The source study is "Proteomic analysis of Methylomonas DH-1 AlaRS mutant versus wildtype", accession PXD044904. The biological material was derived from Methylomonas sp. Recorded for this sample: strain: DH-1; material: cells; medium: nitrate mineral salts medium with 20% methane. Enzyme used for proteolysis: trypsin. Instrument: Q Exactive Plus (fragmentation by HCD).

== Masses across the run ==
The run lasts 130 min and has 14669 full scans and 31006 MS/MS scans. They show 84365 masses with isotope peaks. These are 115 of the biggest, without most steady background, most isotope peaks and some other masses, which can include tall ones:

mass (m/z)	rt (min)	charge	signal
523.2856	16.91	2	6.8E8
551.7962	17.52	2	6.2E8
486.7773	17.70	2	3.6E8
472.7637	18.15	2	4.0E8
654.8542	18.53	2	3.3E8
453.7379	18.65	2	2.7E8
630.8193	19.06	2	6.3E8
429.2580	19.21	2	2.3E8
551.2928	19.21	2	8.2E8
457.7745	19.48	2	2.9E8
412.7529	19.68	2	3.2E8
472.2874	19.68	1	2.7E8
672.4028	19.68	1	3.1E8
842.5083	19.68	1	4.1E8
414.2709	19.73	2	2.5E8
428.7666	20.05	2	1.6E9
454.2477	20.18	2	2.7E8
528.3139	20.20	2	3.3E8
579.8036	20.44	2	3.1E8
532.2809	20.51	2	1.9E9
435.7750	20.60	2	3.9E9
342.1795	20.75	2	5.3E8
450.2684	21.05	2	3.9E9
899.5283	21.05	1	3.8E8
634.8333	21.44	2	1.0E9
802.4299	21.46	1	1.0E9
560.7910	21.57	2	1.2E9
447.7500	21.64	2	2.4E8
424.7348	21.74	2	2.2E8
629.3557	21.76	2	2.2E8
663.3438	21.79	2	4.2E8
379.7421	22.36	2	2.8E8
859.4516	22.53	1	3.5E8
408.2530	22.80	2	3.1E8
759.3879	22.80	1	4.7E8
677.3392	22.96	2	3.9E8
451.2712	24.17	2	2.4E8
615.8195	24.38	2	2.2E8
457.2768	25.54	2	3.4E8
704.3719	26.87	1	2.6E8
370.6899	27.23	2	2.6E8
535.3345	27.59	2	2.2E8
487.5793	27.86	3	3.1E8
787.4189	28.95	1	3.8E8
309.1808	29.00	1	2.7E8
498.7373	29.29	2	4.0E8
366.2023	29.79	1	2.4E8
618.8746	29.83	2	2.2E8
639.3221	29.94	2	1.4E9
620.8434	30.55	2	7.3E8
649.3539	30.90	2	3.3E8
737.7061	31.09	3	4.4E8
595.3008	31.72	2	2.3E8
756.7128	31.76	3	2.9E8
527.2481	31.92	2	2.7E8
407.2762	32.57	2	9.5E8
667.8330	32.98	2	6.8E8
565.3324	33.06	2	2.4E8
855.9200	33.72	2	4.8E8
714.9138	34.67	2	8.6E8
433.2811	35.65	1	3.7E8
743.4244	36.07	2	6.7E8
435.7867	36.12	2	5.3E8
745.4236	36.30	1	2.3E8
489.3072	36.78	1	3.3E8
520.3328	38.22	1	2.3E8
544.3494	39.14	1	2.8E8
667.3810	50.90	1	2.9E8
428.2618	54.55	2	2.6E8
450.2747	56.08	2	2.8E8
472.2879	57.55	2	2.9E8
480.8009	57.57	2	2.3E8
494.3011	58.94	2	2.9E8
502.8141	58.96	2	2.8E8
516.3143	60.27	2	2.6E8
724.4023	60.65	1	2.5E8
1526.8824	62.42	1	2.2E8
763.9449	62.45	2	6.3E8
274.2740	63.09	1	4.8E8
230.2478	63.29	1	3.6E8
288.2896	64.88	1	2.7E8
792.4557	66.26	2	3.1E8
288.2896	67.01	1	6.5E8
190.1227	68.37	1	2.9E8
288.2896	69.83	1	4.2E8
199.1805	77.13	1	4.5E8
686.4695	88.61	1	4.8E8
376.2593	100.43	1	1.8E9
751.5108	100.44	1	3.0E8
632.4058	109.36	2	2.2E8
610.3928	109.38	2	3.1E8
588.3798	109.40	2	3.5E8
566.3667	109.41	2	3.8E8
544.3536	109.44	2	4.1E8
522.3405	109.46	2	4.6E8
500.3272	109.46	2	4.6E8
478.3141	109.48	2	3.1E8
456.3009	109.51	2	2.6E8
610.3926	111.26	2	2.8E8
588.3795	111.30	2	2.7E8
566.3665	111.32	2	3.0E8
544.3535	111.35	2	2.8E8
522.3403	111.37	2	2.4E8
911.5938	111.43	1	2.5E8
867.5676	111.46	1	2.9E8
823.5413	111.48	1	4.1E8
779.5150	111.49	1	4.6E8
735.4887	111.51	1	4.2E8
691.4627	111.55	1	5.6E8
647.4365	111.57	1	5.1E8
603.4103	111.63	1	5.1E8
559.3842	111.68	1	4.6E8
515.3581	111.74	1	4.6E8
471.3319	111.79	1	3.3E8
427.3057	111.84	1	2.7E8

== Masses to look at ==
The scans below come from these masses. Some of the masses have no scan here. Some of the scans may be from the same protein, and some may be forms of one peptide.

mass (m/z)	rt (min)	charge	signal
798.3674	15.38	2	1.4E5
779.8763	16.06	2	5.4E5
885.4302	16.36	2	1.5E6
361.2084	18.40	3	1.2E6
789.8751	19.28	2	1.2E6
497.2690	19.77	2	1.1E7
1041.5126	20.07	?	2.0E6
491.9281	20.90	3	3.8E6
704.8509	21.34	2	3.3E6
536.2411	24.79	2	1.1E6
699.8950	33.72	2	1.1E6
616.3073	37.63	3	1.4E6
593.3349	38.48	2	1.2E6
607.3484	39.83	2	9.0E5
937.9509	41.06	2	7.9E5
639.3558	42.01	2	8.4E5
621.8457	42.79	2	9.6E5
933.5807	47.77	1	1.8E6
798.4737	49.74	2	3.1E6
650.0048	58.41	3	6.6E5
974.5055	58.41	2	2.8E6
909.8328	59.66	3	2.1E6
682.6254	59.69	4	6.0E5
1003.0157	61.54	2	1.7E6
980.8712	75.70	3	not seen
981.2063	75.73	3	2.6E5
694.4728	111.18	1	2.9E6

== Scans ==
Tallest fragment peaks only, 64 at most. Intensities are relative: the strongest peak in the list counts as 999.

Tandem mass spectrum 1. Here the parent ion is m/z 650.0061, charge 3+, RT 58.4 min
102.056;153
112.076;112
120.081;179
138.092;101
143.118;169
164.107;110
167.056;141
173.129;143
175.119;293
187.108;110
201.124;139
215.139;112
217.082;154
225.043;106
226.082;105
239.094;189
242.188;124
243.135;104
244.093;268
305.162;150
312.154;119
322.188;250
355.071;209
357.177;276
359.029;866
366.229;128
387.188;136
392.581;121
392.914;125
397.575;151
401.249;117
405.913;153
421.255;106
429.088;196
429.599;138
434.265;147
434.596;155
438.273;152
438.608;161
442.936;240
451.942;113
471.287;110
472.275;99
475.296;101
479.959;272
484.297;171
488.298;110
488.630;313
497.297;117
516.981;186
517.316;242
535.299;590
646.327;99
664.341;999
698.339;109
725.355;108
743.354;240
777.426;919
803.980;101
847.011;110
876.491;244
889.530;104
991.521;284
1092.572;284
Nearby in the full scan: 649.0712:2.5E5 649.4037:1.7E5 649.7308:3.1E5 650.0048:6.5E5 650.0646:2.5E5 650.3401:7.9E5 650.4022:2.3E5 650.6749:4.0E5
Peaks accounted for: y1 (175.119) | y2 (322.188) | y3 (421.255) | y4 (535.299) | y5 (664.341) | y6 (777.426) | y7 (876.491) | y8 (991.521) | y9 (1092.572) | b2 (201.124) | b4 (387.188) | b7 (743.354) | y2-NH3 (305.162) | y5-H2O (646.327) | b3-H2O (312.154) | a2 (173.129) | int. LT (215.139) | int. SE (217.082) | int. NE-H2O (226.082) | int. EL (243.135) | int. NE (244.093) | int. INE (357.177) | immonium E (102.056) | immonium F (120.081)
Possible sequences:
* LSEGINELTDVIENVFR - 99%
Source protein: Chemotaxis protein (A1507_10220, A0A177NJD9, Methylomonas koyamae)

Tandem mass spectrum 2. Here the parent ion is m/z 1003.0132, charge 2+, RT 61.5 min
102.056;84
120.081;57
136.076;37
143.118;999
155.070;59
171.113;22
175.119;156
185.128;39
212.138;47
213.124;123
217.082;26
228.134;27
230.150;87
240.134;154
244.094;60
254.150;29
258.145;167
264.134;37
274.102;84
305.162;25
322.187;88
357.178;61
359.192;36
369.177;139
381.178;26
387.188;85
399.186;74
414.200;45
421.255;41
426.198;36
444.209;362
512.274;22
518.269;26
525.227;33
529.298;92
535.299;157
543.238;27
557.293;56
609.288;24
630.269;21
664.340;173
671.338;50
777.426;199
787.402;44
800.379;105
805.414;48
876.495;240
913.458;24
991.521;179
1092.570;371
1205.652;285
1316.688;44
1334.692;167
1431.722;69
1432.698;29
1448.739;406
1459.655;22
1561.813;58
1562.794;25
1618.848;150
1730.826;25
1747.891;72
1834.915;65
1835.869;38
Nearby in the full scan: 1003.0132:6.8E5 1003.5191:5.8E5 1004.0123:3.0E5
Compared with scan 1, the neutral mass is about 57.02 Da heavier. The peaks in common include that scan's y2, y3, y4, y5, y6, y7, y8 and y9. Moved by the same mass: scan 1's b2 to 258.145, b4 to 444.209, b7 to 800.379.
Peaks accounted for: y1 (175.119) | y2 (322.187) | y3 (421.255) | y4 (535.299) | y5 (664.340) | y6 (777.426) | y7 (876.495) | y8 (991.521) | y9 (1092.570) | y10 (1205.652) | y11 (1334.692) | y12 (1448.739) | y13 (1561.813) | y14 (1618.848) | y15 (1747.891) | y16 (1834.915) | b1 (171.113) | b2 (258.145) | b3 (387.188) | b4 (444.209) | b5 (557.293) | b6 (671.338) | b7 (800.379) | b8 (913.458) | y2-NH3 (305.162) | y4-NH3 (518.269) | y11-H2O (1316.688) | y12-NH3 (1431.722) | b2-H2O (240.134) | b3-H2O (369.177) | b4-H2O (426.198) | a1 (143.118) | a2 (230.150) | a3 (359.192) | a5 (529.298) | int. SE (217.082) | int. IN (228.134) | int. NE (244.094) | int. SEG (274.102) | int. INE (357.178) | int. EGIN (414.200) | immonium E (102.056) | immonium F (120.081)
Possible sequences:
* (+57.02)-LSEGINELTDVIENVFR - 85%
Source protein: Chemotaxis protein (A1507_10220, A0A177NJD9, Methylomonas koyamae)

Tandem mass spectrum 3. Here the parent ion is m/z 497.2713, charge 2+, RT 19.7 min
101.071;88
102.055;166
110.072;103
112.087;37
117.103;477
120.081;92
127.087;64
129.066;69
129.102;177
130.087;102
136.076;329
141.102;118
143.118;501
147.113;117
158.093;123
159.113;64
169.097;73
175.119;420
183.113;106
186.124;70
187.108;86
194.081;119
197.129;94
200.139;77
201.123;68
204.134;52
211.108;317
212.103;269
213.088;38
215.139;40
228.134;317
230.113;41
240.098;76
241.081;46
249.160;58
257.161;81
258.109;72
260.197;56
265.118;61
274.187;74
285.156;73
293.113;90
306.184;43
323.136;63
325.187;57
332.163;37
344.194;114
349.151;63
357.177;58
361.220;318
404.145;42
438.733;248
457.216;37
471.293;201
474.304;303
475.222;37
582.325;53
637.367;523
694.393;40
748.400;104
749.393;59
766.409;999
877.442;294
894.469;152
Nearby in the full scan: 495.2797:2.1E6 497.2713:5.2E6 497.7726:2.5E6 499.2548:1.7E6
Peaks accounted for: y1 (175.119) | y2 (274.187) | y3 (361.220) | y4 (474.304) | y5 (637.367) | y6 (766.409) | y7 (894.469) | b2 (228.134) | b3 (357.177) | y1-NH3 (158.093) | y2-NH3 (257.161) | y3-NH3 (344.194) | y6-H2O (748.400) | y7-NH3 (877.442) | y7-H2O++ (438.733) | b2-NH3 (211.108) | a2 (200.139) | int. SV-CO (159.113) | int. SV-H2O (169.097) | int. LS-H2O (183.113) | int. SV (187.108) | int. LS (201.123) | int. QE-CO (230.113) | int. QE-H2O (240.098) | int. QE (258.109) | int. EY-CO (265.118) | int. EY (293.113) | immonium Q (101.071) | immonium E (102.055) | immonium R-NH3 (112.087) | immonium Y (136.076)
Possible sequences:
* VQEYLSVR - 99%
Source protein: Chemotaxis protein (A1507_10220, A0A177NJD9, Methylomonas koyamae)

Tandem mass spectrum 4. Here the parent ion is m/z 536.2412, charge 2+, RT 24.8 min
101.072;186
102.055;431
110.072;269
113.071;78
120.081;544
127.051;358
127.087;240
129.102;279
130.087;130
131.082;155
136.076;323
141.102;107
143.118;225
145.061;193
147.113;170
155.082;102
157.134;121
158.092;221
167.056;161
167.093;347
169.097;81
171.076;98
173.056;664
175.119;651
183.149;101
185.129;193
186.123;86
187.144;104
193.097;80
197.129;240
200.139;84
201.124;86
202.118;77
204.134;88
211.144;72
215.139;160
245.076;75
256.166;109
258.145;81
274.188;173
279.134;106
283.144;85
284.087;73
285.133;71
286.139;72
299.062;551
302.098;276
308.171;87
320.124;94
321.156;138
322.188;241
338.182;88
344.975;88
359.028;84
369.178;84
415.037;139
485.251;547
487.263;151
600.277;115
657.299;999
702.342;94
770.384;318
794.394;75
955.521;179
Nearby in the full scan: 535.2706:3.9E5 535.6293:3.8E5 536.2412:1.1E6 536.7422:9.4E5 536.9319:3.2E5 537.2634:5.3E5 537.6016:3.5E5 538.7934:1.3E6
Peaks accounted for: y1 (175.119) | y2 (338.182) | y3 (485.251) | y4 (600.277) | y5 (657.299) | y6 (770.384) | b2 (173.056) | b3 (302.098) | y1-NH3 (158.092) | y2-NH3 (321.156) | b3-H2O (284.087) | a2 (145.061) | int. DE (245.076) | int. IGD (286.139) | int. GDF (320.124) | immonium E (102.055) | immonium F (120.081) | immonium Y (136.076)
Possible sequences:
* GDEIGDFYR - 99%
Source protein: Chemotaxis protein (A1507_10220, A0A177NJD9, Methylomonas koyamae)

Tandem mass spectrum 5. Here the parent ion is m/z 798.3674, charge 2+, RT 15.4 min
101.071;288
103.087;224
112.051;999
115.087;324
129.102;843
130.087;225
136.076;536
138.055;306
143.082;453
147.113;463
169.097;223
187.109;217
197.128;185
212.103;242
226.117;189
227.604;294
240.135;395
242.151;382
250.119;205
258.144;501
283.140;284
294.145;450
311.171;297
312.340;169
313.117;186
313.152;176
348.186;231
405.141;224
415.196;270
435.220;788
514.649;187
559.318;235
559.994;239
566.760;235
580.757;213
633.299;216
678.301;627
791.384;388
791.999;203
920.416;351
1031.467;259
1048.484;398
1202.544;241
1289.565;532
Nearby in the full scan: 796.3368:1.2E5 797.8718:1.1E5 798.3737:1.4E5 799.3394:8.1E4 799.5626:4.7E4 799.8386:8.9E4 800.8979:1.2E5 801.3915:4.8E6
Peaks accounted for: y1 (147.113) | y3 (348.186) | y4 (435.220) | y6 (678.301) | y7 (791.384) | y8 (920.416) | y9 (1048.484) | b2 (143.082) | b3 (242.151) | b10 (1031.467) | y1-H2O (129.102) | y1-NH3 (130.087) | b4-H2O (311.171) | a2 (115.087) | int. AVS-H2O (240.135) | int. AVS (258.144) | int. M(+15.99)QE (405.141) | immonium Q (101.071)
Possible sequences:
* AAVSAM(+15.99)QEINESSNK picked at isotope +1 - 85%
Source protein: Chemotaxis protein (A1507_10220, A0A177NJD9, Methylomonas koyamae)

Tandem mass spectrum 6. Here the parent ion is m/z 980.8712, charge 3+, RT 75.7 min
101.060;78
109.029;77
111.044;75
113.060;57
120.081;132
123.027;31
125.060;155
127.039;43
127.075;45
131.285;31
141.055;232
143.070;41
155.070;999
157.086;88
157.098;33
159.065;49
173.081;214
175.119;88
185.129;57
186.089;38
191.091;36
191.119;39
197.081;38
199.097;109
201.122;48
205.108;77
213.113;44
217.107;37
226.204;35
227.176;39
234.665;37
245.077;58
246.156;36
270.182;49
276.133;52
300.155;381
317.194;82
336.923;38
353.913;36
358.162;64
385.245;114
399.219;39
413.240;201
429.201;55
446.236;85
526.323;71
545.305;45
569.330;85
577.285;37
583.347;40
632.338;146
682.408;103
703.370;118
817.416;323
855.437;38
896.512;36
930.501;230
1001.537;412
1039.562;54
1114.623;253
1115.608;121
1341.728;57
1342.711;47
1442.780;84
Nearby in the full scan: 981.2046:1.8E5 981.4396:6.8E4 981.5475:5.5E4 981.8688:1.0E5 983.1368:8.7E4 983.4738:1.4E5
Peaks accounted for: y1 (175.119) | y2 (246.156) | y3 (317.194) | y4 (446.236) | y5 (545.305) | y6 (632.338) | y7 (703.370) | y8 (817.416) | y9 (930.501) | y10 (1001.537) | y11 (1114.623) | b2 (185.129) | b3 (300.155) | b4 (413.240) | b5 (526.323) | b6 (583.347) | b7 (682.408) | b10 (1039.562) | a4 (385.245) | int. GV (157.098) | int. NA (186.089) | int. II (227.176) | int. DE (245.077) | int. IGV (270.182) | int. FQ (276.133) | int. IDE (358.162) | int. DEIA (429.201) | immonium F (120.081)
Possible sequences:
* IADIIGVIDEIAFQTNLLALNASVEAAR - 99%
Source protein: Chemotaxis protein (A1507_10220, A0A177NJD9, Methylomonas koyamae)

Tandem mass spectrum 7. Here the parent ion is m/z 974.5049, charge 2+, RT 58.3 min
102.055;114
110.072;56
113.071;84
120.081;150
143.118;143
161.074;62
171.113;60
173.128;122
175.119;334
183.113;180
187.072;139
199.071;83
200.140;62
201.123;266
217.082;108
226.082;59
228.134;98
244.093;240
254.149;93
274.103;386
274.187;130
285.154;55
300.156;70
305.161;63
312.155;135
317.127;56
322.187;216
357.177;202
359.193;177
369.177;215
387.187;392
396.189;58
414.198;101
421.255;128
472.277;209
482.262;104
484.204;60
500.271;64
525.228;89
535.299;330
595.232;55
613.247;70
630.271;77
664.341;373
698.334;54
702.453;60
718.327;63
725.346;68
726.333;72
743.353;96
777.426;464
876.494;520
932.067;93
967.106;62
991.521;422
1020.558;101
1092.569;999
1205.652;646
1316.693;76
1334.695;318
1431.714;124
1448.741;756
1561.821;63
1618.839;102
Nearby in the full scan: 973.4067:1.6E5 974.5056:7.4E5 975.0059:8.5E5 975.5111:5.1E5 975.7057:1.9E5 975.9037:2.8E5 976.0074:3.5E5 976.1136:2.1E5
Same neutral mass as scan 1, at another charge and at about the same time. The peaks in common include scan 1's y2, y3, y4, y5, y6, y7, y8 and y9.
Peaks accounted for: y1 (175.119) | y2 (322.187) | y3 (421.255) | y4 (535.299) | y5 (664.341) | y6 (777.426) | y7 (876.494) | y8 (991.521) | y9 (1092.569) | y10 (1205.652) | y11 (1334.695) | y12 (1448.741) | y13 (1561.821) | y14 (1618.839) | b2 (201.123) | b4 (387.187) | b5 (500.271) | b7 (743.353) | y2-NH3 (305.161) | y11-H2O (1316.693) | y12-NH3 (1431.714) | b2-H2O (183.113) | b3-H2O (312.155) | b4-H2O (369.177) | b5-H2O (482.262) | b7-H2O (725.346) | b7-NH3 (726.333) | a2 (173.128) | a4 (359.193) | a5 (472.277) | int. GI-CO (143.118) | int. GI (171.113) | int. EG (187.072) | int. SE-H2O (199.071) | int. IN-CO (200.140) | int. SE (217.082) | int. NE-H2O (226.082) | int. IN (228.134) | int. NE (244.093) | int. SEG (274.103) | int. GIN (285.154) | int. EGI (300.156) | int. INE (357.177) | int. EGIN (414.198) | immonium E (102.055) | immonium F (120.081)
Possible sequences:
* LSEGINELTDVIENVFR - 99%
Source protein: Chemotaxis protein (A1507_10220, A0A177NJD9, Methylomonas koyamae)

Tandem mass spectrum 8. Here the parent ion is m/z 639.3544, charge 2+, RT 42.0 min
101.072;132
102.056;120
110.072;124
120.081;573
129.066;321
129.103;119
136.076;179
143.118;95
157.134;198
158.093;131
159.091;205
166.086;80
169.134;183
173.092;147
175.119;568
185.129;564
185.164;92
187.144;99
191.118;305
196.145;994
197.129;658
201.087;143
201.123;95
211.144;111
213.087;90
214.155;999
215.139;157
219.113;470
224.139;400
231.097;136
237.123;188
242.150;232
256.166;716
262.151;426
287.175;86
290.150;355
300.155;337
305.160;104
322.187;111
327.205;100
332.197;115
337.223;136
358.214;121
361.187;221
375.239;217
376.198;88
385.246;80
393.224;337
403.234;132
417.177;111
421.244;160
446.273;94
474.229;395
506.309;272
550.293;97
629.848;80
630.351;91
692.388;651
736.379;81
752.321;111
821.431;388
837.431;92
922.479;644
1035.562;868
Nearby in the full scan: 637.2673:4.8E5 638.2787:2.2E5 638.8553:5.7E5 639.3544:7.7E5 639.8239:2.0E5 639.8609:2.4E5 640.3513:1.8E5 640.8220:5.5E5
Peaks accounted for: y1 (175.119) | y2 (322.187) | y3 (393.224) | y4 (506.309) | y5 (692.388) | y6 (821.431) | y7 (922.479) | y8 (1035.562) | b2 (242.150) | y1-NH3 (158.093) | y2-NH3 (305.160) | y3-NH3 (376.198) | b2-H2O (224.139) | b3-H2O (337.223) | a1 (101.072) | a2 (214.155) | p-H2O++ (629.848) | int. IA-CO (157.134) | int. IA (185.129) | int. LT-CO (187.144) | int. AF-CO (191.118) | int. LT-H2O (197.129) | int. TE-H2O (213.087) | int. LT (215.139) | int. AF (219.113) | int. TE (231.097) | int. IAF (332.197) | int. TEW (417.177) | immonium E (102.056) | immonium F (120.081) | immonium W (159.091) | p-H2O++ isotope (630.351)
Possible sequences:
* QILTEWIAFR picked at isotope +1 - 99%
Source protein: DNA topoisomerase 4 subunit A (parC, A0AA91DEY3, Methylomonas koyamae)

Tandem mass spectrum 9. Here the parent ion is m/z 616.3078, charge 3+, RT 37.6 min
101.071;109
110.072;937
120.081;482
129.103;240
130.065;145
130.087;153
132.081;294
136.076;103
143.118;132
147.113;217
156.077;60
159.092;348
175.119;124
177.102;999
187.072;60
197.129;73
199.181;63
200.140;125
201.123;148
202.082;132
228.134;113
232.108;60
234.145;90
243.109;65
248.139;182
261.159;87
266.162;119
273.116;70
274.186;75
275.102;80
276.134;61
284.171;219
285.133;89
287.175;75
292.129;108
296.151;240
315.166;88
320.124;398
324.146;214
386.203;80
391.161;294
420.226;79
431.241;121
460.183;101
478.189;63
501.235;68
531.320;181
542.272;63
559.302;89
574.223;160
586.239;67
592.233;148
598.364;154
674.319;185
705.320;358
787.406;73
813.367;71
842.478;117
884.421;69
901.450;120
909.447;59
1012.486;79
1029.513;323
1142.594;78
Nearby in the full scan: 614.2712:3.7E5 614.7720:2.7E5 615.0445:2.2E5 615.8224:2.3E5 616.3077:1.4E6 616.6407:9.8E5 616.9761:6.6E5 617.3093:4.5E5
Peaks accounted for: y1 (147.113) | y2 (284.171) | y3 (431.241) | y4 (559.302) | y5 (674.319) | y6 (787.406) | y7 (901.450) | y9 (1029.513) | y10 (1142.594) | b2 (320.124) | b3 (391.161) | b4 (478.189) | b5 (592.233) | b6 (705.320) | y1-H2O (129.103) | y1-NH3 (130.087) | y2-H2O (266.162) | y4-NH3 (542.272) | y7-NH3 (884.421) | y9-NH3 (1012.486) | b4-H2O (460.183) | b5-H2O (574.223) | a1 (177.102) | a2 (292.129) | int. DA (187.072) | int. NL-CO (200.140) | int. SN (202.082) | int. NL (228.134) | int. GAN (243.109) | int. QF-CO (248.139) | int. QF (276.134) | int. FH (285.133) | int. SNL (315.166) | int. ASNL (386.203) | immonium Q (101.071) | immonium H (110.072) | immonium F (120.081)
Possible sequences:
* (+57.02)-FDASNLLGANIDQFHK - 75%
Source protein: Chemotaxis protein (A1507_10220, A0A177NJD9, Methylomonas koyamae), if the peptide is right

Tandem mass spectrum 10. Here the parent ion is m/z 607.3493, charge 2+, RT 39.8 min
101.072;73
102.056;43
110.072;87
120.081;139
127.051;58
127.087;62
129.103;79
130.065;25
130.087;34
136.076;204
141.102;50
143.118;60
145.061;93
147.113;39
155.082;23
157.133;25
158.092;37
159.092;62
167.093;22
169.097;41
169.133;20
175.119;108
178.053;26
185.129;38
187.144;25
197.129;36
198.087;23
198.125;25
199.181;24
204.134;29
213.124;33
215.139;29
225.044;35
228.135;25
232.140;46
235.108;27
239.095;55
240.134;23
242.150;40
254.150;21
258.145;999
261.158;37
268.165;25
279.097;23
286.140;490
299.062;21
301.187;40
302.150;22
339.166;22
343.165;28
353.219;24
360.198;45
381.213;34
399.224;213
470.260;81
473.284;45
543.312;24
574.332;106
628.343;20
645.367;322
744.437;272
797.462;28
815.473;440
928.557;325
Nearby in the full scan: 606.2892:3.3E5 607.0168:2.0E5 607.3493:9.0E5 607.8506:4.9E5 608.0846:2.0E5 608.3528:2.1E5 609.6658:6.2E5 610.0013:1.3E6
Peaks accounted for: y1 (175.119) | y2 (232.140) | y3 (360.198) | y4 (473.284) | y5 (574.332) | y6 (645.367) | y7 (744.437) | y8 (815.473) | y9 (928.557) | b2 (286.140) | b3 (399.224) | b4 (470.260) | y1-NH3 (158.092) | y6-NH3 (628.343) | y8-H2O (797.462) | b3-H2O (381.213) | a1 (145.061) | a2 (258.145) | int. LA-CO (157.133) | int. LA (185.129) | int. TL-CO (187.144) | int. TL-H2O (197.129) | int. TL (215.139) | int. LQ (242.150) | immonium Q (101.072)
Possible sequences:
* (+57.02)-DLLAVATLQGR - 60%
* D(+57.02)LLAVATLQGR - 10%
The site of the modification is ambiguous.
Source protein: DNA topoisomerase 4 subunit A (parC, A0AA91DEY3, Methylomonas koyamae), if the peptide is right

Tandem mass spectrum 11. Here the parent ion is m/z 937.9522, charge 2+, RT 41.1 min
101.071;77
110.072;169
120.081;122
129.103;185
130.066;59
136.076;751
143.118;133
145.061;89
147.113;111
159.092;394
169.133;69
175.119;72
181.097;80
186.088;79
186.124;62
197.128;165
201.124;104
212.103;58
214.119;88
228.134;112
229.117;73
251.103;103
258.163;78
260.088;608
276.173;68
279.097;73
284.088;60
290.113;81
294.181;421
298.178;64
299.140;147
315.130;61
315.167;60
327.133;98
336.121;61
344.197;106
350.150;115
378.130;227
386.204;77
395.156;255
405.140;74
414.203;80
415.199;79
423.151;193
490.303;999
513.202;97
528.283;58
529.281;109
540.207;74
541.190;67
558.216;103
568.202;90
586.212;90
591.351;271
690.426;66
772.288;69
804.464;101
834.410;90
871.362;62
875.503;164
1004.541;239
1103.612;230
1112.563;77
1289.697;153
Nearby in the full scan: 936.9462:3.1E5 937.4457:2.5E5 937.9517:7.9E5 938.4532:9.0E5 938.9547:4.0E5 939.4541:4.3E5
Peaks accounted for: y1 (147.113) | y2 (294.181) | y4 (490.303) | y5 (591.351) | y6 (690.426) | y7 (804.464) | y8 (875.503) | y9 (1004.541) | y10 (1103.612) | y11 (1289.697) | b2 (145.061) | b3 (260.088) | b4 (423.151) | b5 (586.212) | b6 (772.288) | b7 (871.362) | y1-H2O (129.103) | y2-H2O (276.173) | b4-H2O (405.140) | b5-H2O (568.202) | a4 (395.156) | int. PV-CO (169.133) | int. AN (186.088) | int. NV-CO (186.124) | int. PV (197.128) | int. VT (201.124) | int. NV (214.119) | int. VE (229.117) | int. DY-CO (251.103) | int. DY (279.097) | int. VTP (298.178) | int. YY-CO (299.140) | int. EAN (315.130) | int. NVT (315.167) | int. YY (327.133) | int. GDY (336.121) | int. PVF (344.197) | int. YW (350.150) | int. ANVT (386.204) | int. WVE (415.199) | immonium F (120.081) | immonium Y (136.076) | immonium W (159.092)
Possible sequences:
* SGDYYWVEANVTPVFK - 99%
Source protein: Chemotaxis protein (A1507_10220, A0A177NJD9, Methylomonas koyamae)

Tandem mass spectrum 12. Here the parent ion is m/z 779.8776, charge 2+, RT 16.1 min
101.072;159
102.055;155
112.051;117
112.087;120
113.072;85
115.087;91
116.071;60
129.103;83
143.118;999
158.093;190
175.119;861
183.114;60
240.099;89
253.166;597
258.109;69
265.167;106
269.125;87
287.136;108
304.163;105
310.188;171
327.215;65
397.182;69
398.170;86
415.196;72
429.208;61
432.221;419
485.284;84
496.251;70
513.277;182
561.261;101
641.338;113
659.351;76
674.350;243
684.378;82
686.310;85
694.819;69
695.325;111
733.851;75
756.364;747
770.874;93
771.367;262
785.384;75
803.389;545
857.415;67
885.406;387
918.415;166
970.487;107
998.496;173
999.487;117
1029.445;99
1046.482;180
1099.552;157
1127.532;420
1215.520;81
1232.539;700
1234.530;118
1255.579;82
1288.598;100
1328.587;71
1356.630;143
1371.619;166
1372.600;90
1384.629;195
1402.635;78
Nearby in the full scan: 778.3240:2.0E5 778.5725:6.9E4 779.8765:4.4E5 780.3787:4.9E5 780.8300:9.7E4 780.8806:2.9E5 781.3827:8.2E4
Peaks accounted for: y1 (175.119) | y2 (304.163) | y3 (432.221) | y4 (561.261) | y5 (674.350) | y6 (803.389) | y7 (918.415) | y8 (1046.482) | y10 (1232.539) | y11++ (694.819) | b2 (327.215) | b4 (513.277) | b5 (641.338) | b6 (756.364) | b7 (885.406) | b8 (998.496) | b9 (1127.532) | b10 (1255.579) | b11 (1384.629) | y1-NH3 (158.093) | y2-NH3 (287.136) | y3-NH3 (415.196) | y6-H2O (785.384) | y8-NH3 (1029.445) | y10-NH3 (1215.520) | y11-NH3 (1371.619) | y11-NH3++ (686.310) | b2-NH3 (310.188) | b4-NH3 (496.251) | a1 (143.118) | a4 (485.284) | a7 (857.415) | p-H2O++ (770.874) | p-NH3++ (771.367) | int. EQ-H2O (240.099) | int. EQ (258.109) | immonium Q (101.072) | immonium E (102.055) | immonium R-NH3 (112.087) | y11++ isotope (695.325)
Possible sequences:
* (+57.02)-IRGEQDELEQER - 90%
Source protein: DNA topoisomerase 4 subunit A (parC, A0AA91DEY3, Methylomonas koyamae)

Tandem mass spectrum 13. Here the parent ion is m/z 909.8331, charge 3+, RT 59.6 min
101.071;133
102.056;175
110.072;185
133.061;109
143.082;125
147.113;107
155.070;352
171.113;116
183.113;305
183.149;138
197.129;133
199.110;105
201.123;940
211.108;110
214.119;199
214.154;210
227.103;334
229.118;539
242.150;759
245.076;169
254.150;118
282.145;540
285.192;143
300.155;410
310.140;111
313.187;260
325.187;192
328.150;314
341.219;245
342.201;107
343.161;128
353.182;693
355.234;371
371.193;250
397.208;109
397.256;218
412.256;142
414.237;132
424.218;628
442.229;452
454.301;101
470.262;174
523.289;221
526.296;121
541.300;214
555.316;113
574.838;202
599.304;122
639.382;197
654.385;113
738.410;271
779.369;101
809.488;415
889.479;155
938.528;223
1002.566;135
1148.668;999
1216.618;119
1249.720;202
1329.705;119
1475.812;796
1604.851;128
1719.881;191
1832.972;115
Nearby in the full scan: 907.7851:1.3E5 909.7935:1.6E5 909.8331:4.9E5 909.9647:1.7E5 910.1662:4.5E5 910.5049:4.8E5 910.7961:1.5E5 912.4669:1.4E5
Peaks accounted for: y1 (147.113) | y3 (397.256) | y4 (526.296) | y5 (639.382) | y7 (809.488) | y8 (938.528) | y10 (1148.668) | y10++ (574.838) | y11 (1249.720) | y13 (1475.812) | y13++ (738.410) | y14 (1604.851) | y15 (1719.881) | y16 (1832.972) | b2 (229.118) | b3 (300.155) | b4 (371.193) | b5 (442.229) | b6 (541.300) | b7 (654.385) | b2-H2O (211.108) | b3-H2O (282.145) | b4-H2O (353.182) | b5-H2O (424.218) | b6-H2O (523.289) | a1 (102.056) | a2 (201.123) | a5 (414.237) | int. AA (143.082) | int. VA (171.113) | int. TP (199.110) | int. AAA (214.119) | int. LQ-CO (214.154) | int. EP (227.103) | int. LQ (242.150) | int. DE (245.076) | int. PET-H2O (310.140) | int. VAAA (313.187) | int. PET (328.150) | int. VLQ (341.219) | int. LLD (342.201) | int. LQL (355.234) | int. PLEG (397.208) | int. AVLQ (412.256) | int. VLQL (454.301) | int. QLLD (470.262) | immonium Q (101.071) | immonium H (110.072)
Possible sequences:
* EVAAAVLQLLDEPETPLEGLLEHIK - 99%
Source protein: DNA topoisomerase 4 subunit A (parC, A0AA91DEY3, Methylomonas koyamae)

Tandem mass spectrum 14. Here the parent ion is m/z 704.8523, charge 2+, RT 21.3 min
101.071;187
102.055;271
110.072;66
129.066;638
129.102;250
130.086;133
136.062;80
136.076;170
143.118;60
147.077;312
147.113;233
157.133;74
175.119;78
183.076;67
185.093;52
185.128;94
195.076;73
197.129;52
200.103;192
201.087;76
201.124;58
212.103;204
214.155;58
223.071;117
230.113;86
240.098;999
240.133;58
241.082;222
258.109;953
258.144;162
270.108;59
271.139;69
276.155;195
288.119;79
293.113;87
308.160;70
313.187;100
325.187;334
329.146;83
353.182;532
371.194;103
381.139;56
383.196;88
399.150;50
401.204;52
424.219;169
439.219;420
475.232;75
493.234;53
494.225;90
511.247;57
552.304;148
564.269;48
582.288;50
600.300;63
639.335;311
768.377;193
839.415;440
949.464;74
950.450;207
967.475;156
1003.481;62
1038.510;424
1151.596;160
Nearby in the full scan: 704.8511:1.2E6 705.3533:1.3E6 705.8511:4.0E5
Peaks accounted for: y1 (147.113) | y2 (276.155) | y3 (439.219) | y4 (552.304) | y5 (639.335) | y6 (768.377) | y7 (839.415) | y8 (967.475) | y9 (1038.510) | y10 (1151.596) | b2 (258.109) | b3 (371.194) | y1-H2O (129.102) | y1-NH3 (130.086) | y2-H2O (258.144) | y8-H2O (949.464) | y8-NH3 (950.450) | y8-H2O++ (475.232) | y9-NH3++ (511.247) | b2-H2O (240.098) | b2-NH3 (241.082) | b3-H2O (353.182) | b4-H2O (424.219) | a1 (102.055) | a2 (230.113) | int. IA-CO (157.133) | int. AE-H2O (183.076) | int. IA (185.128) | int. AQ (200.103) | int. AE (201.087) | int. SL (201.124) | int. AES-H2O (270.108) | int. AQA (271.139) | int. AES (288.119) | int. YE (293.113) | int. QIA (313.187) | int. QAE (329.146) | int. AESL (401.204) | immonium Q (101.071) | immonium Y (136.076)
Possible sequences:
* EQIAQAESLYEK - 99%
Source protein: Chemotaxis protein (A1507_10220, A0A177NJD9, Methylomonas koyamae)

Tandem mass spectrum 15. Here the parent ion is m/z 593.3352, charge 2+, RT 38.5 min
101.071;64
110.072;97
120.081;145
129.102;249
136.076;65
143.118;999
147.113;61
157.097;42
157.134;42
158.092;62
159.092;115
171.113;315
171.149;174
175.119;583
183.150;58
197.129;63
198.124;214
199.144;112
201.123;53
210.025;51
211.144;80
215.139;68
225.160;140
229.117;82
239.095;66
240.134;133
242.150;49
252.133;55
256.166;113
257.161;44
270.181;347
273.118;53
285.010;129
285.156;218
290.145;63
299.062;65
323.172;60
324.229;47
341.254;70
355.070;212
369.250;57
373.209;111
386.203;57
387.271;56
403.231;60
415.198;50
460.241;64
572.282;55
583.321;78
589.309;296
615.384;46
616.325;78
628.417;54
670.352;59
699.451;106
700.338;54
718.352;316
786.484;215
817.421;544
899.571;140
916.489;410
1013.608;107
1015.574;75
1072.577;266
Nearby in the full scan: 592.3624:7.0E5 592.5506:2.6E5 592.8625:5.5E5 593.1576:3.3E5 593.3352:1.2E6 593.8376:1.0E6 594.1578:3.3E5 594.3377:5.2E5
Peaks accounted for: y1 (175.119) | y2 (290.145) | y3 (403.231) | y4 (589.309) | y5 (718.352) | y6 (817.421) | y7 (916.489) | y9 (1072.577) | b2 (171.113) | b3 (270.181) | b4 (369.250) | y1-NH3 (158.092) | y2-NH3 (273.118) | y3-NH3 (386.203) | y4-NH3 (572.282) | y5-H2O (700.338) | a2 (143.118) | a4 (341.254) | int. GV-CO (129.102) | int. GV (157.097) | int. VV-CO (171.149) | int. VV (199.144) | int. VE-CO (201.123) | int. VE (229.117) | int. GVV (256.166) | int. VEW (415.198) | immonium W (159.092)
Possible sequences:
* IGVVVEWLDR - 99%
Source protein: Chemotaxis protein (A1507_10220, A0A177NJD9, Methylomonas koyamae)

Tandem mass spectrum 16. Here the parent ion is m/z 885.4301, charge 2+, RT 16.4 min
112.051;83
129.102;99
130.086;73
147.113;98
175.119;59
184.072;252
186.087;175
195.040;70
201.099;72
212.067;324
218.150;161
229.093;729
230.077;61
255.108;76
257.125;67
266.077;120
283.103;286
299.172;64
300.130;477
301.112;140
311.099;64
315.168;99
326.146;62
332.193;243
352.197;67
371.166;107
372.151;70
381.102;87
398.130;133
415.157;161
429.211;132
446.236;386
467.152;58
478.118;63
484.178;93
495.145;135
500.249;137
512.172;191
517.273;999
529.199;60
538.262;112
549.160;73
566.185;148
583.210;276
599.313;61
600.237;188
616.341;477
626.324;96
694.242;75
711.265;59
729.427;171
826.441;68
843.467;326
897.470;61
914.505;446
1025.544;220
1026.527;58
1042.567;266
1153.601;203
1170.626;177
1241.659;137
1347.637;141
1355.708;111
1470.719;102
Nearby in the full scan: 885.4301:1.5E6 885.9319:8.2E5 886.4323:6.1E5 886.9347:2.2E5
Peaks accounted for: y1 (147.113) | y2 (218.150) | y3 (332.193) | y4 (446.236) | y5 (517.273) | y6 (616.341) | y7 (729.427) | y8 (843.467) | y9 (914.505) | y10 (1042.567) | y11 (1170.626) | y12 (1241.659) | y13 (1355.708) | y14 (1470.719) | b2 (229.093) | b3 (300.130) | b4 (415.157) | b5 (529.199) | b6 (600.237) | y1-H2O (129.102) | y1-NH3 (130.086) | y3-NH3 (315.168) | y4-NH3 (429.211) | y5-NH3 (500.249) | y6-NH3 (599.313) | y8-NH3 (826.441) | y9-NH3 (897.470) | y10-NH3 (1025.544) | y11-NH3 (1153.601) | b2-NH3 (212.067) | b3-NH3 (283.103) | b4-NH3 (398.130) | b5-NH3 (512.172) | b6-NH3 (583.210) | b7-NH3 (711.265) | a2 (201.099) | int. NA (186.087) | int. DN (230.077) | int. QQ (257.125) | int. ANL (299.172) | int. NAD (301.112) | int. ANNA (371.166) | int. ADNA (372.151)
Possible sequences:
* NNADNAQQANLVANNAK - 99%
Source protein: Chemotaxis protein (A1507_10220, A0A177NJD9, Methylomonas koyamae)

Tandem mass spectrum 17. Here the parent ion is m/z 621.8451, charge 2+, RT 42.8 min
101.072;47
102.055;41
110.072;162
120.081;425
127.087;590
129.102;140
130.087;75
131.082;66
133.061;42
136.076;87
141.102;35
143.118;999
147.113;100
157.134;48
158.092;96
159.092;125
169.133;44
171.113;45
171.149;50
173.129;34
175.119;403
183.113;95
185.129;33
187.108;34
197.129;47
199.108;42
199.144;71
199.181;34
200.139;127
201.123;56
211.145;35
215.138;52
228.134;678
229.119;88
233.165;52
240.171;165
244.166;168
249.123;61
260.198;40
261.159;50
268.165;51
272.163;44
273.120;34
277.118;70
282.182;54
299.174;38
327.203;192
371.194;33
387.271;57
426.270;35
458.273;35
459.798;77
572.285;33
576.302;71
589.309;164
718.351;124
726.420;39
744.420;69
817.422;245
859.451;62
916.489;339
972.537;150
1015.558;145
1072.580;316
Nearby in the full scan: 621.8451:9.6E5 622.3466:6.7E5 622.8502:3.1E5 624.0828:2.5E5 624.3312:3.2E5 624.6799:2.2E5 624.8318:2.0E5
Compared with scan 15, the neutral mass is about 57.02 Da heavier. Recurring here: that scan's y1, y4, y5, y6, y7 and y9. Moved by the same mass: that scan's b2 to 228.134, b3 to 327.203, b4 to 426.270.
Peaks accounted for: y1 (175.119) | y4 (589.309) | y5 (718.351) | y6 (817.422) | y7 (916.489) | y8 (1015.558) | y9 (1072.580) | b1 (171.113) | b2 (228.134) | b3 (327.203) | b4 (426.270) | y1-NH3 (158.092) | y2-NH3 (273.120) | y4-NH3 (572.285) | a1 (143.118) | a2 (200.139) | int. VV-CO (171.149) | int. VV (199.144) | int. VE-CO (201.123) | int. VE (229.119) | immonium E (102.055) | immonium W (159.092)
Possible sequences:
* (+57.02)-IGVVVEWLDR - 85%
Source protein: Chemotaxis protein (A1507_10220, A0A177NJD9, Methylomonas koyamae)

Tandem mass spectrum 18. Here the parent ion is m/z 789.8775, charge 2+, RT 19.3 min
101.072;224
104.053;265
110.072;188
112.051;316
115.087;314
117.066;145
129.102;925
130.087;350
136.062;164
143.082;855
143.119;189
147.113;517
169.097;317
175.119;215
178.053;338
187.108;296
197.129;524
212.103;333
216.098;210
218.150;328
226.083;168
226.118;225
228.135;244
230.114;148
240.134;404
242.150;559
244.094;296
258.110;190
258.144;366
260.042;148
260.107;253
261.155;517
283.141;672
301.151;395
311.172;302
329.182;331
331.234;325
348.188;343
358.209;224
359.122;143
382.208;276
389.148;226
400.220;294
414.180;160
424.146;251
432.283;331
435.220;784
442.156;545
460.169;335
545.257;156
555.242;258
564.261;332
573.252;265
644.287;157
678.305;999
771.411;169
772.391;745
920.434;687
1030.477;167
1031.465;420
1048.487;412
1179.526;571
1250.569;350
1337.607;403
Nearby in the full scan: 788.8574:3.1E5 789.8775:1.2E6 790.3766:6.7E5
Peaks accounted for: y1 (147.113) | y2 (261.155) | y3 (348.188) | y4 (435.220) | y5 (564.261) | y6 (678.305) | y8 (920.434) | y9 (1048.487) | y10 (1179.526) | y11 (1250.569) | y12 (1337.607) | b2 (143.082) | b3 (242.150) | b4 (329.182) | b5 (400.220) | y1-H2O (129.102) | y1-NH3 (130.087) | y9-H2O (1030.477) | y9-NH3 (1031.465) | b4-H2O (311.172) | b5-H2O (382.208) | a2 (115.087) | int. VS-H2O (169.097) | int. VS (187.108) | int. NE-CO (216.098) | int. NE-H2O (226.083) | int. IN (228.135) | int. QE-CO (230.114) | int. AVS-H2O (240.134) | int. NE (244.094) | int. QE (258.110) | int. AVS (258.144) | int. MQ (260.107) | int. MQE (389.148) | immonium Q (101.072) | immonium M (104.053)
Possible sequences:
* AAVSAMQEINESSNK - 99%
Source protein: Chemotaxis protein (A1507_10220, A0A177NJD9, Methylomonas koyamae)

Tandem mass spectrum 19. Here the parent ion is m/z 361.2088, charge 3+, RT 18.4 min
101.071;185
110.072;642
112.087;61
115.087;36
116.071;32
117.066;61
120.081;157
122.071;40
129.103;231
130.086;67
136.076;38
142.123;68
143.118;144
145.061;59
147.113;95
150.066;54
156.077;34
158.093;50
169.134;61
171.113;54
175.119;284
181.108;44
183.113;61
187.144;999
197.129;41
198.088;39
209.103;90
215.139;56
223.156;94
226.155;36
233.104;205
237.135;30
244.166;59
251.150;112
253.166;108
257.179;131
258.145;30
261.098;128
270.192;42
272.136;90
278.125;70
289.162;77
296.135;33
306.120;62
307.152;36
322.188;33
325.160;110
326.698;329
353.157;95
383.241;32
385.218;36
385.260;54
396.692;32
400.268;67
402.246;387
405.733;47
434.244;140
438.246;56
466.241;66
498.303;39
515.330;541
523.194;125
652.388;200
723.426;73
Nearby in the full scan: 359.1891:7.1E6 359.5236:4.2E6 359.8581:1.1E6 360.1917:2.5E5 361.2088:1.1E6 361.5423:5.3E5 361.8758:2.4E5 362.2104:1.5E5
Peaks accounted for: y1 (175.119) | y2 (289.162) | y3 (402.246) | y4 (515.330) | y5 (652.388) | y5++ (326.698) | y6 (723.426) | y7++ (405.733) | y8++ (434.244) | b2 (215.139) | y1-NH3 (158.093) | y2-NH3 (272.136) | y3-NH3 (385.218) | y4-NH3 (498.303) | b2-H2O (197.129) | a2 (187.144) | a3 (244.166) | int. GS-CO (117.066) | int. LG-CO (143.118) | int. GS (145.061) | int. LG (171.113) | int. AH-CO (181.108) | int. AH (209.103) | int. HL-CO (223.156) | int. HL (251.150) | int. LGS (258.145) | int. SAH-H2O (278.125) | int. SAH (296.135) | int. AHL (322.188) | int. GSAH (353.157) | immonium H (110.072) | immonium R-NH3 (112.087)
Possible sequences:
* TLGSAHLLNR - 99%
Source protein: DNA topoisomerase 4 subunit A (parC, A0AA91DEY3, Methylomonas koyamae)

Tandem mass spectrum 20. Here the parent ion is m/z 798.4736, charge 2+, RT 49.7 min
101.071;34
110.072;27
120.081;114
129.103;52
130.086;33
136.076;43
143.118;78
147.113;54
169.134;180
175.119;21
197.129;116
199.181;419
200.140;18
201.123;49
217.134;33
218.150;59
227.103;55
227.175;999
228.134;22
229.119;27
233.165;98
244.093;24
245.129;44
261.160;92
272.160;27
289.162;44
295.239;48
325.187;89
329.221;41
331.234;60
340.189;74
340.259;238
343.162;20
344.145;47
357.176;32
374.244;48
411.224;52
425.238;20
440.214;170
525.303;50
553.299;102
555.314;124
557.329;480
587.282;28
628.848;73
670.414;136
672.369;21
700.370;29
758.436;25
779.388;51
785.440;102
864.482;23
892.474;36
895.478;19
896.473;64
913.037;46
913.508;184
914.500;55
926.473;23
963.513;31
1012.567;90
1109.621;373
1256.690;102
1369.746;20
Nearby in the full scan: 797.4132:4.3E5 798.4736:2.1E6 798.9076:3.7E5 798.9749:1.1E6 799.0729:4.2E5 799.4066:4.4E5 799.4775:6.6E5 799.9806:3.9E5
Peaks accounted for: y1 (147.113) | y2 (218.150) | y3 (331.234) | y5 (557.329) | y6 (670.414) | y7 (785.440) | y9 (1012.567) | y10 (1109.621) | y10++ (555.314) | y11 (1256.690) | y11++ (628.848) | b2 (227.175) | b3 (340.259) | y1-H2O (129.103) | y1-NH3 (130.086) | y2-H2O (200.140) | y2-NH3 (201.123) | y8-NH3 (896.473) | a2 (199.181) | int. PV-CO (169.134) | int. PV (197.129) | int. FP-CO (217.134) | int. PE (227.103) | int. VQ (228.134) | int. DL (229.119) | int. IF-CO (233.165) | int. QD (244.093) | int. FP (245.129) | int. IF (261.160) | int. PVQ (325.187) | int. LPE (340.189) | int. VQD (343.162) | int. QDL (357.176) | int. LIF (374.244) | int. PELA (411.224) | int. PVQD (440.214) | int. PVQDL (553.299) | immonium Q (101.071) | immonium F (120.081)
Possible sequences:
* LLIFPVQDLPELAK - 99%
Source protein: DNA topoisomerase 4 subunit A (parC, A0AA91DEY3, Methylomonas koyamae)

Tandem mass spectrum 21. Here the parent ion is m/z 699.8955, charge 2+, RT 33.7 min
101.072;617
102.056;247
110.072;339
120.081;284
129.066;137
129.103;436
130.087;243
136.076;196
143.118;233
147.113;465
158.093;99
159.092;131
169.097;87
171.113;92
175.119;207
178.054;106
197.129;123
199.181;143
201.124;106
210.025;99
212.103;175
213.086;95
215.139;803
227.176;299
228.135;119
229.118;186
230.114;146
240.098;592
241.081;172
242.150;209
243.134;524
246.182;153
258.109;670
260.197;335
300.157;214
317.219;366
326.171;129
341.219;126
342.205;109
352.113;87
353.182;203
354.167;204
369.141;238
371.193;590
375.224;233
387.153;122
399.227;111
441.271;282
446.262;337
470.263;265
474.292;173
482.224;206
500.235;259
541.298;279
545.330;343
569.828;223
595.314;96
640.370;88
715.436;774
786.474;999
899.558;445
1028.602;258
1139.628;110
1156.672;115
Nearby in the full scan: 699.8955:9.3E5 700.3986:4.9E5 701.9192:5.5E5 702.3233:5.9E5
Peaks accounted for: y1 (147.113) | y2 (246.182) | y3 (317.219) | y4 (446.262) | y5 (545.330) | y7 (715.436) | y8 (786.474) | y9 (899.558) | y10 (1028.602) | b2 (243.134) | b3 (371.193) | b4 (500.235) | y1-H2O (129.103) | y1-NH3 (130.087) | y11-NH3 (1139.628) | y11-H2O++ (569.828) | b3-H2O (353.182) | b3-NH3 (354.167) | b4-H2O (482.224) | b5-H2O (595.314) | a2 (215.139) | int. AG (129.066) | int. GI-CO (143.118) | int. GI (171.113) | int. VE-CO (201.124) | int. VE (229.118) | int. EQ-CO (230.114) | int. EQ-H2O (240.098) | int. IAG (242.150) | int. EQ (258.109) | int. VEA (300.157) | int. AGIV (341.219) | int. IVE (342.205) | int. EQE-H2O (369.141) | int. EQE (387.153) | int. GIVE (399.227) | immonium Q (101.072) | immonium E (102.056)
Possible sequences:
* IEQEIAGIVEAVK - 99%
Source protein: Chemotaxis protein (A1507_10220, A0A177NJD9, Methylomonas koyamae)

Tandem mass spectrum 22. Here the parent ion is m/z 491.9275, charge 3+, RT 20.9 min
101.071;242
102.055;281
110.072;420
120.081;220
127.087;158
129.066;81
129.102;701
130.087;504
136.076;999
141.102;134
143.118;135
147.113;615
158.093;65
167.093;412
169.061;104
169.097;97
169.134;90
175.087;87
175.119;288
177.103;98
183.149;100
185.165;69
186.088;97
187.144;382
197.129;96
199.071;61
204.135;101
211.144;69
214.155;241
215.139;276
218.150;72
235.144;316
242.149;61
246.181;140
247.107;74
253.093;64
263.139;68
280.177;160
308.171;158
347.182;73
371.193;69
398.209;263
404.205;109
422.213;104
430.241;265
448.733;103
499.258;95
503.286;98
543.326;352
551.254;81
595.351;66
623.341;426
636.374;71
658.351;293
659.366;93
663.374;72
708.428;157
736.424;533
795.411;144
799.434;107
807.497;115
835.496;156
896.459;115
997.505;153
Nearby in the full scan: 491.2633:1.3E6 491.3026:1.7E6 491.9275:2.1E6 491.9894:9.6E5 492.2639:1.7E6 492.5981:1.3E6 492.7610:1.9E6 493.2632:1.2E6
Peaks accounted for: y1 (175.119) | y4 (430.241) | y5 (543.326) | y6 (658.351) | y7 (795.411) | y7++ (398.209) | y8 (896.459) | y8++ (448.733) | y9 (997.505) | y9++ (499.258) | b2 (263.139) | y1-NH3 (158.093) | a2 (235.144) | immonium H (110.072) | immonium Y (136.076)
Possible sequences:
* VYTITTHDLPSAR - 99%
Source protein: DNA topoisomerase 4 subunit A (parC, A0AA91DEY3, Methylomonas koyamae)

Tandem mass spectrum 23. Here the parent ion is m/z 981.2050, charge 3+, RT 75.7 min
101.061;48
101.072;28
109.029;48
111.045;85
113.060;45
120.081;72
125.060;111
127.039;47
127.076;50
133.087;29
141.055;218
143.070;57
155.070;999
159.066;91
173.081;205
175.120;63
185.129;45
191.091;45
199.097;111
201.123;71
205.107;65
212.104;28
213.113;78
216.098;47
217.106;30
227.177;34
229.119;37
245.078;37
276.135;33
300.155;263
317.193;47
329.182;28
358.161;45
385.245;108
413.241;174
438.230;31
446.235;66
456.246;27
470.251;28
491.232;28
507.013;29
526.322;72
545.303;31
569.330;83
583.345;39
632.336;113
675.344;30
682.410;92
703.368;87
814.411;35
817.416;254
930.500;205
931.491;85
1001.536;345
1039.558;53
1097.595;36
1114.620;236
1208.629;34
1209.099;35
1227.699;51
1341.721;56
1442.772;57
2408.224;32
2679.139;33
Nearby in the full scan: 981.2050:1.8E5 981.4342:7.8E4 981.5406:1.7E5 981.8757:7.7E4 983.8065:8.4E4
Peaks accounted for: y1 (175.120) | y3 (317.193) | y4 (446.235) | y5 (545.303) | y6 (632.336) | y7 (703.368) | y8 (817.416) | y9 (930.500) | y10 (1001.536) | y11 (1114.620) | y12 (1227.699) | b2 (185.129) | b3 (300.155) | b4 (413.241) | b5 (526.322) | b6 (583.345) | b7 (682.410) | b10 (1039.558) | y11-NH3 (1097.595) | a4 (385.245) | int. DI-CO (201.123) | int. TN (216.098) | int. II (227.177) | int. DI (229.119) | int. DE (245.078) | int. FQ (276.135) | int. TNL (329.182) | int. IDE (358.161) | immonium Q (101.072) | immonium F (120.081)
Possible sequences:
* IADIIGVIDEIAFQTNLLALNASVEAAR picked at isotope +1 - 95%
Source protein: Chemotaxis protein (A1507_10220, A0A177NJD9, Methylomonas koyamae)

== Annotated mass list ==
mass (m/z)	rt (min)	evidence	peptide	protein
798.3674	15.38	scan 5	AAVSAM(+15.99)QEINESSNK picked at isotope +1	Chemotaxis protein (A0A177NJD9)
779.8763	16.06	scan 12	(+57.02)-IRGEQDELEQER	parC
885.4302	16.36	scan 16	NNADNAQQANLVANNAK	Chemotaxis protein (A0A177NJD9)
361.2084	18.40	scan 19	TLGSAHLLNR	parC
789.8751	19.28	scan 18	AAVSAMQEINESSNK	Chemotaxis protein (A0A177NJD9)
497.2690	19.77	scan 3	VQEYLSVR	Chemotaxis protein (A0A177NJD9)
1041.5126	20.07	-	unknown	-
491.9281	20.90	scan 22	VYTITTHDLPSAR	parC
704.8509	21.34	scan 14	EQIAQAESLYEK	Chemotaxis protein (A0A177NJD9)
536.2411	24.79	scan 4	GDEIGDFYR	Chemotaxis protein (A0A177NJD9)
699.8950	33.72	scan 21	IEQEIAGIVEAVK	Chemotaxis protein (A0A177NJD9)
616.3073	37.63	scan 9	(+57.02)-FDASNLLGANIDQFHK (uncertain)	Chemotaxis protein (A0A177NJD9), if the peptide is right
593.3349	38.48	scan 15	IGVVVEWLDR	Chemotaxis protein (A0A177NJD9)
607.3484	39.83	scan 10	(+57.02)-DLLAVATLQGR (uncertain)	parC, if the peptide is right
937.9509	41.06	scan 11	SGDYYWVEANVTPVFK	Chemotaxis protein (A0A177NJD9)
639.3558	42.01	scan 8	QILTEWIAFR picked at isotope +1	parC
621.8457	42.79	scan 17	(+57.02)-IGVVVEWLDR	Chemotaxis protein (A0A177NJD9)
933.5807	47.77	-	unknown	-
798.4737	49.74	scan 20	LLIFPVQDLPELAK	parC
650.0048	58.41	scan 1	LSEGINELTDVIENVFR	Chemotaxis protein (A0A177NJD9)
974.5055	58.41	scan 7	LSEGINELTDVIENVFR	Chemotaxis protein (A0A177NJD9)
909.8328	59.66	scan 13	EVAAAVLQLLDEPETPLEGLLEHIK	parC
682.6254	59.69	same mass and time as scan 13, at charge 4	EVAAAVLQLLDEPETPLEGLLEHIK	parC
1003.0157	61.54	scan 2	(+57.02)-LSEGINELTDVIENVFR	Chemotaxis protein (A0A177NJD9)
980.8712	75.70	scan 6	IADIIGVIDEIAFQTNLLALNASVEAAR	Chemotaxis protein (A0A177NJD9)
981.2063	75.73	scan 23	IADIIGVIDEIAFQTNLLALNASVEAAR picked at isotope +1	Chemotaxis protein (A0A177NJD9)
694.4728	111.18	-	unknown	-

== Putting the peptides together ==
- Scans 1, 2, 3, 4, 5, 6, 7, 11, 14, 15, 16, 17, 18, 21 and 23: 10 peptides of Chemotaxis protein (A1507_10220, A0A177NJD9, Methylomonas koyamae). These scans cover residues 89-104, 108-115, 121-132, 237-245, 373-382, 388-400, 420-436, 531-547 and 559-601 of its 782 residues. Scan 9 may belong here too.
- Scans 8, 12, 13, 19, 20 and 22: 6 peptides of DNA topoisomerase 4 subunit A (parC, A0AA91DEY3, Methylomonas koyamae). These scans cover residues 189-213, 347-356, 435-446, 452-461, 554-566 and 654-667 of its 745 residues. Scan 10 may belong here too.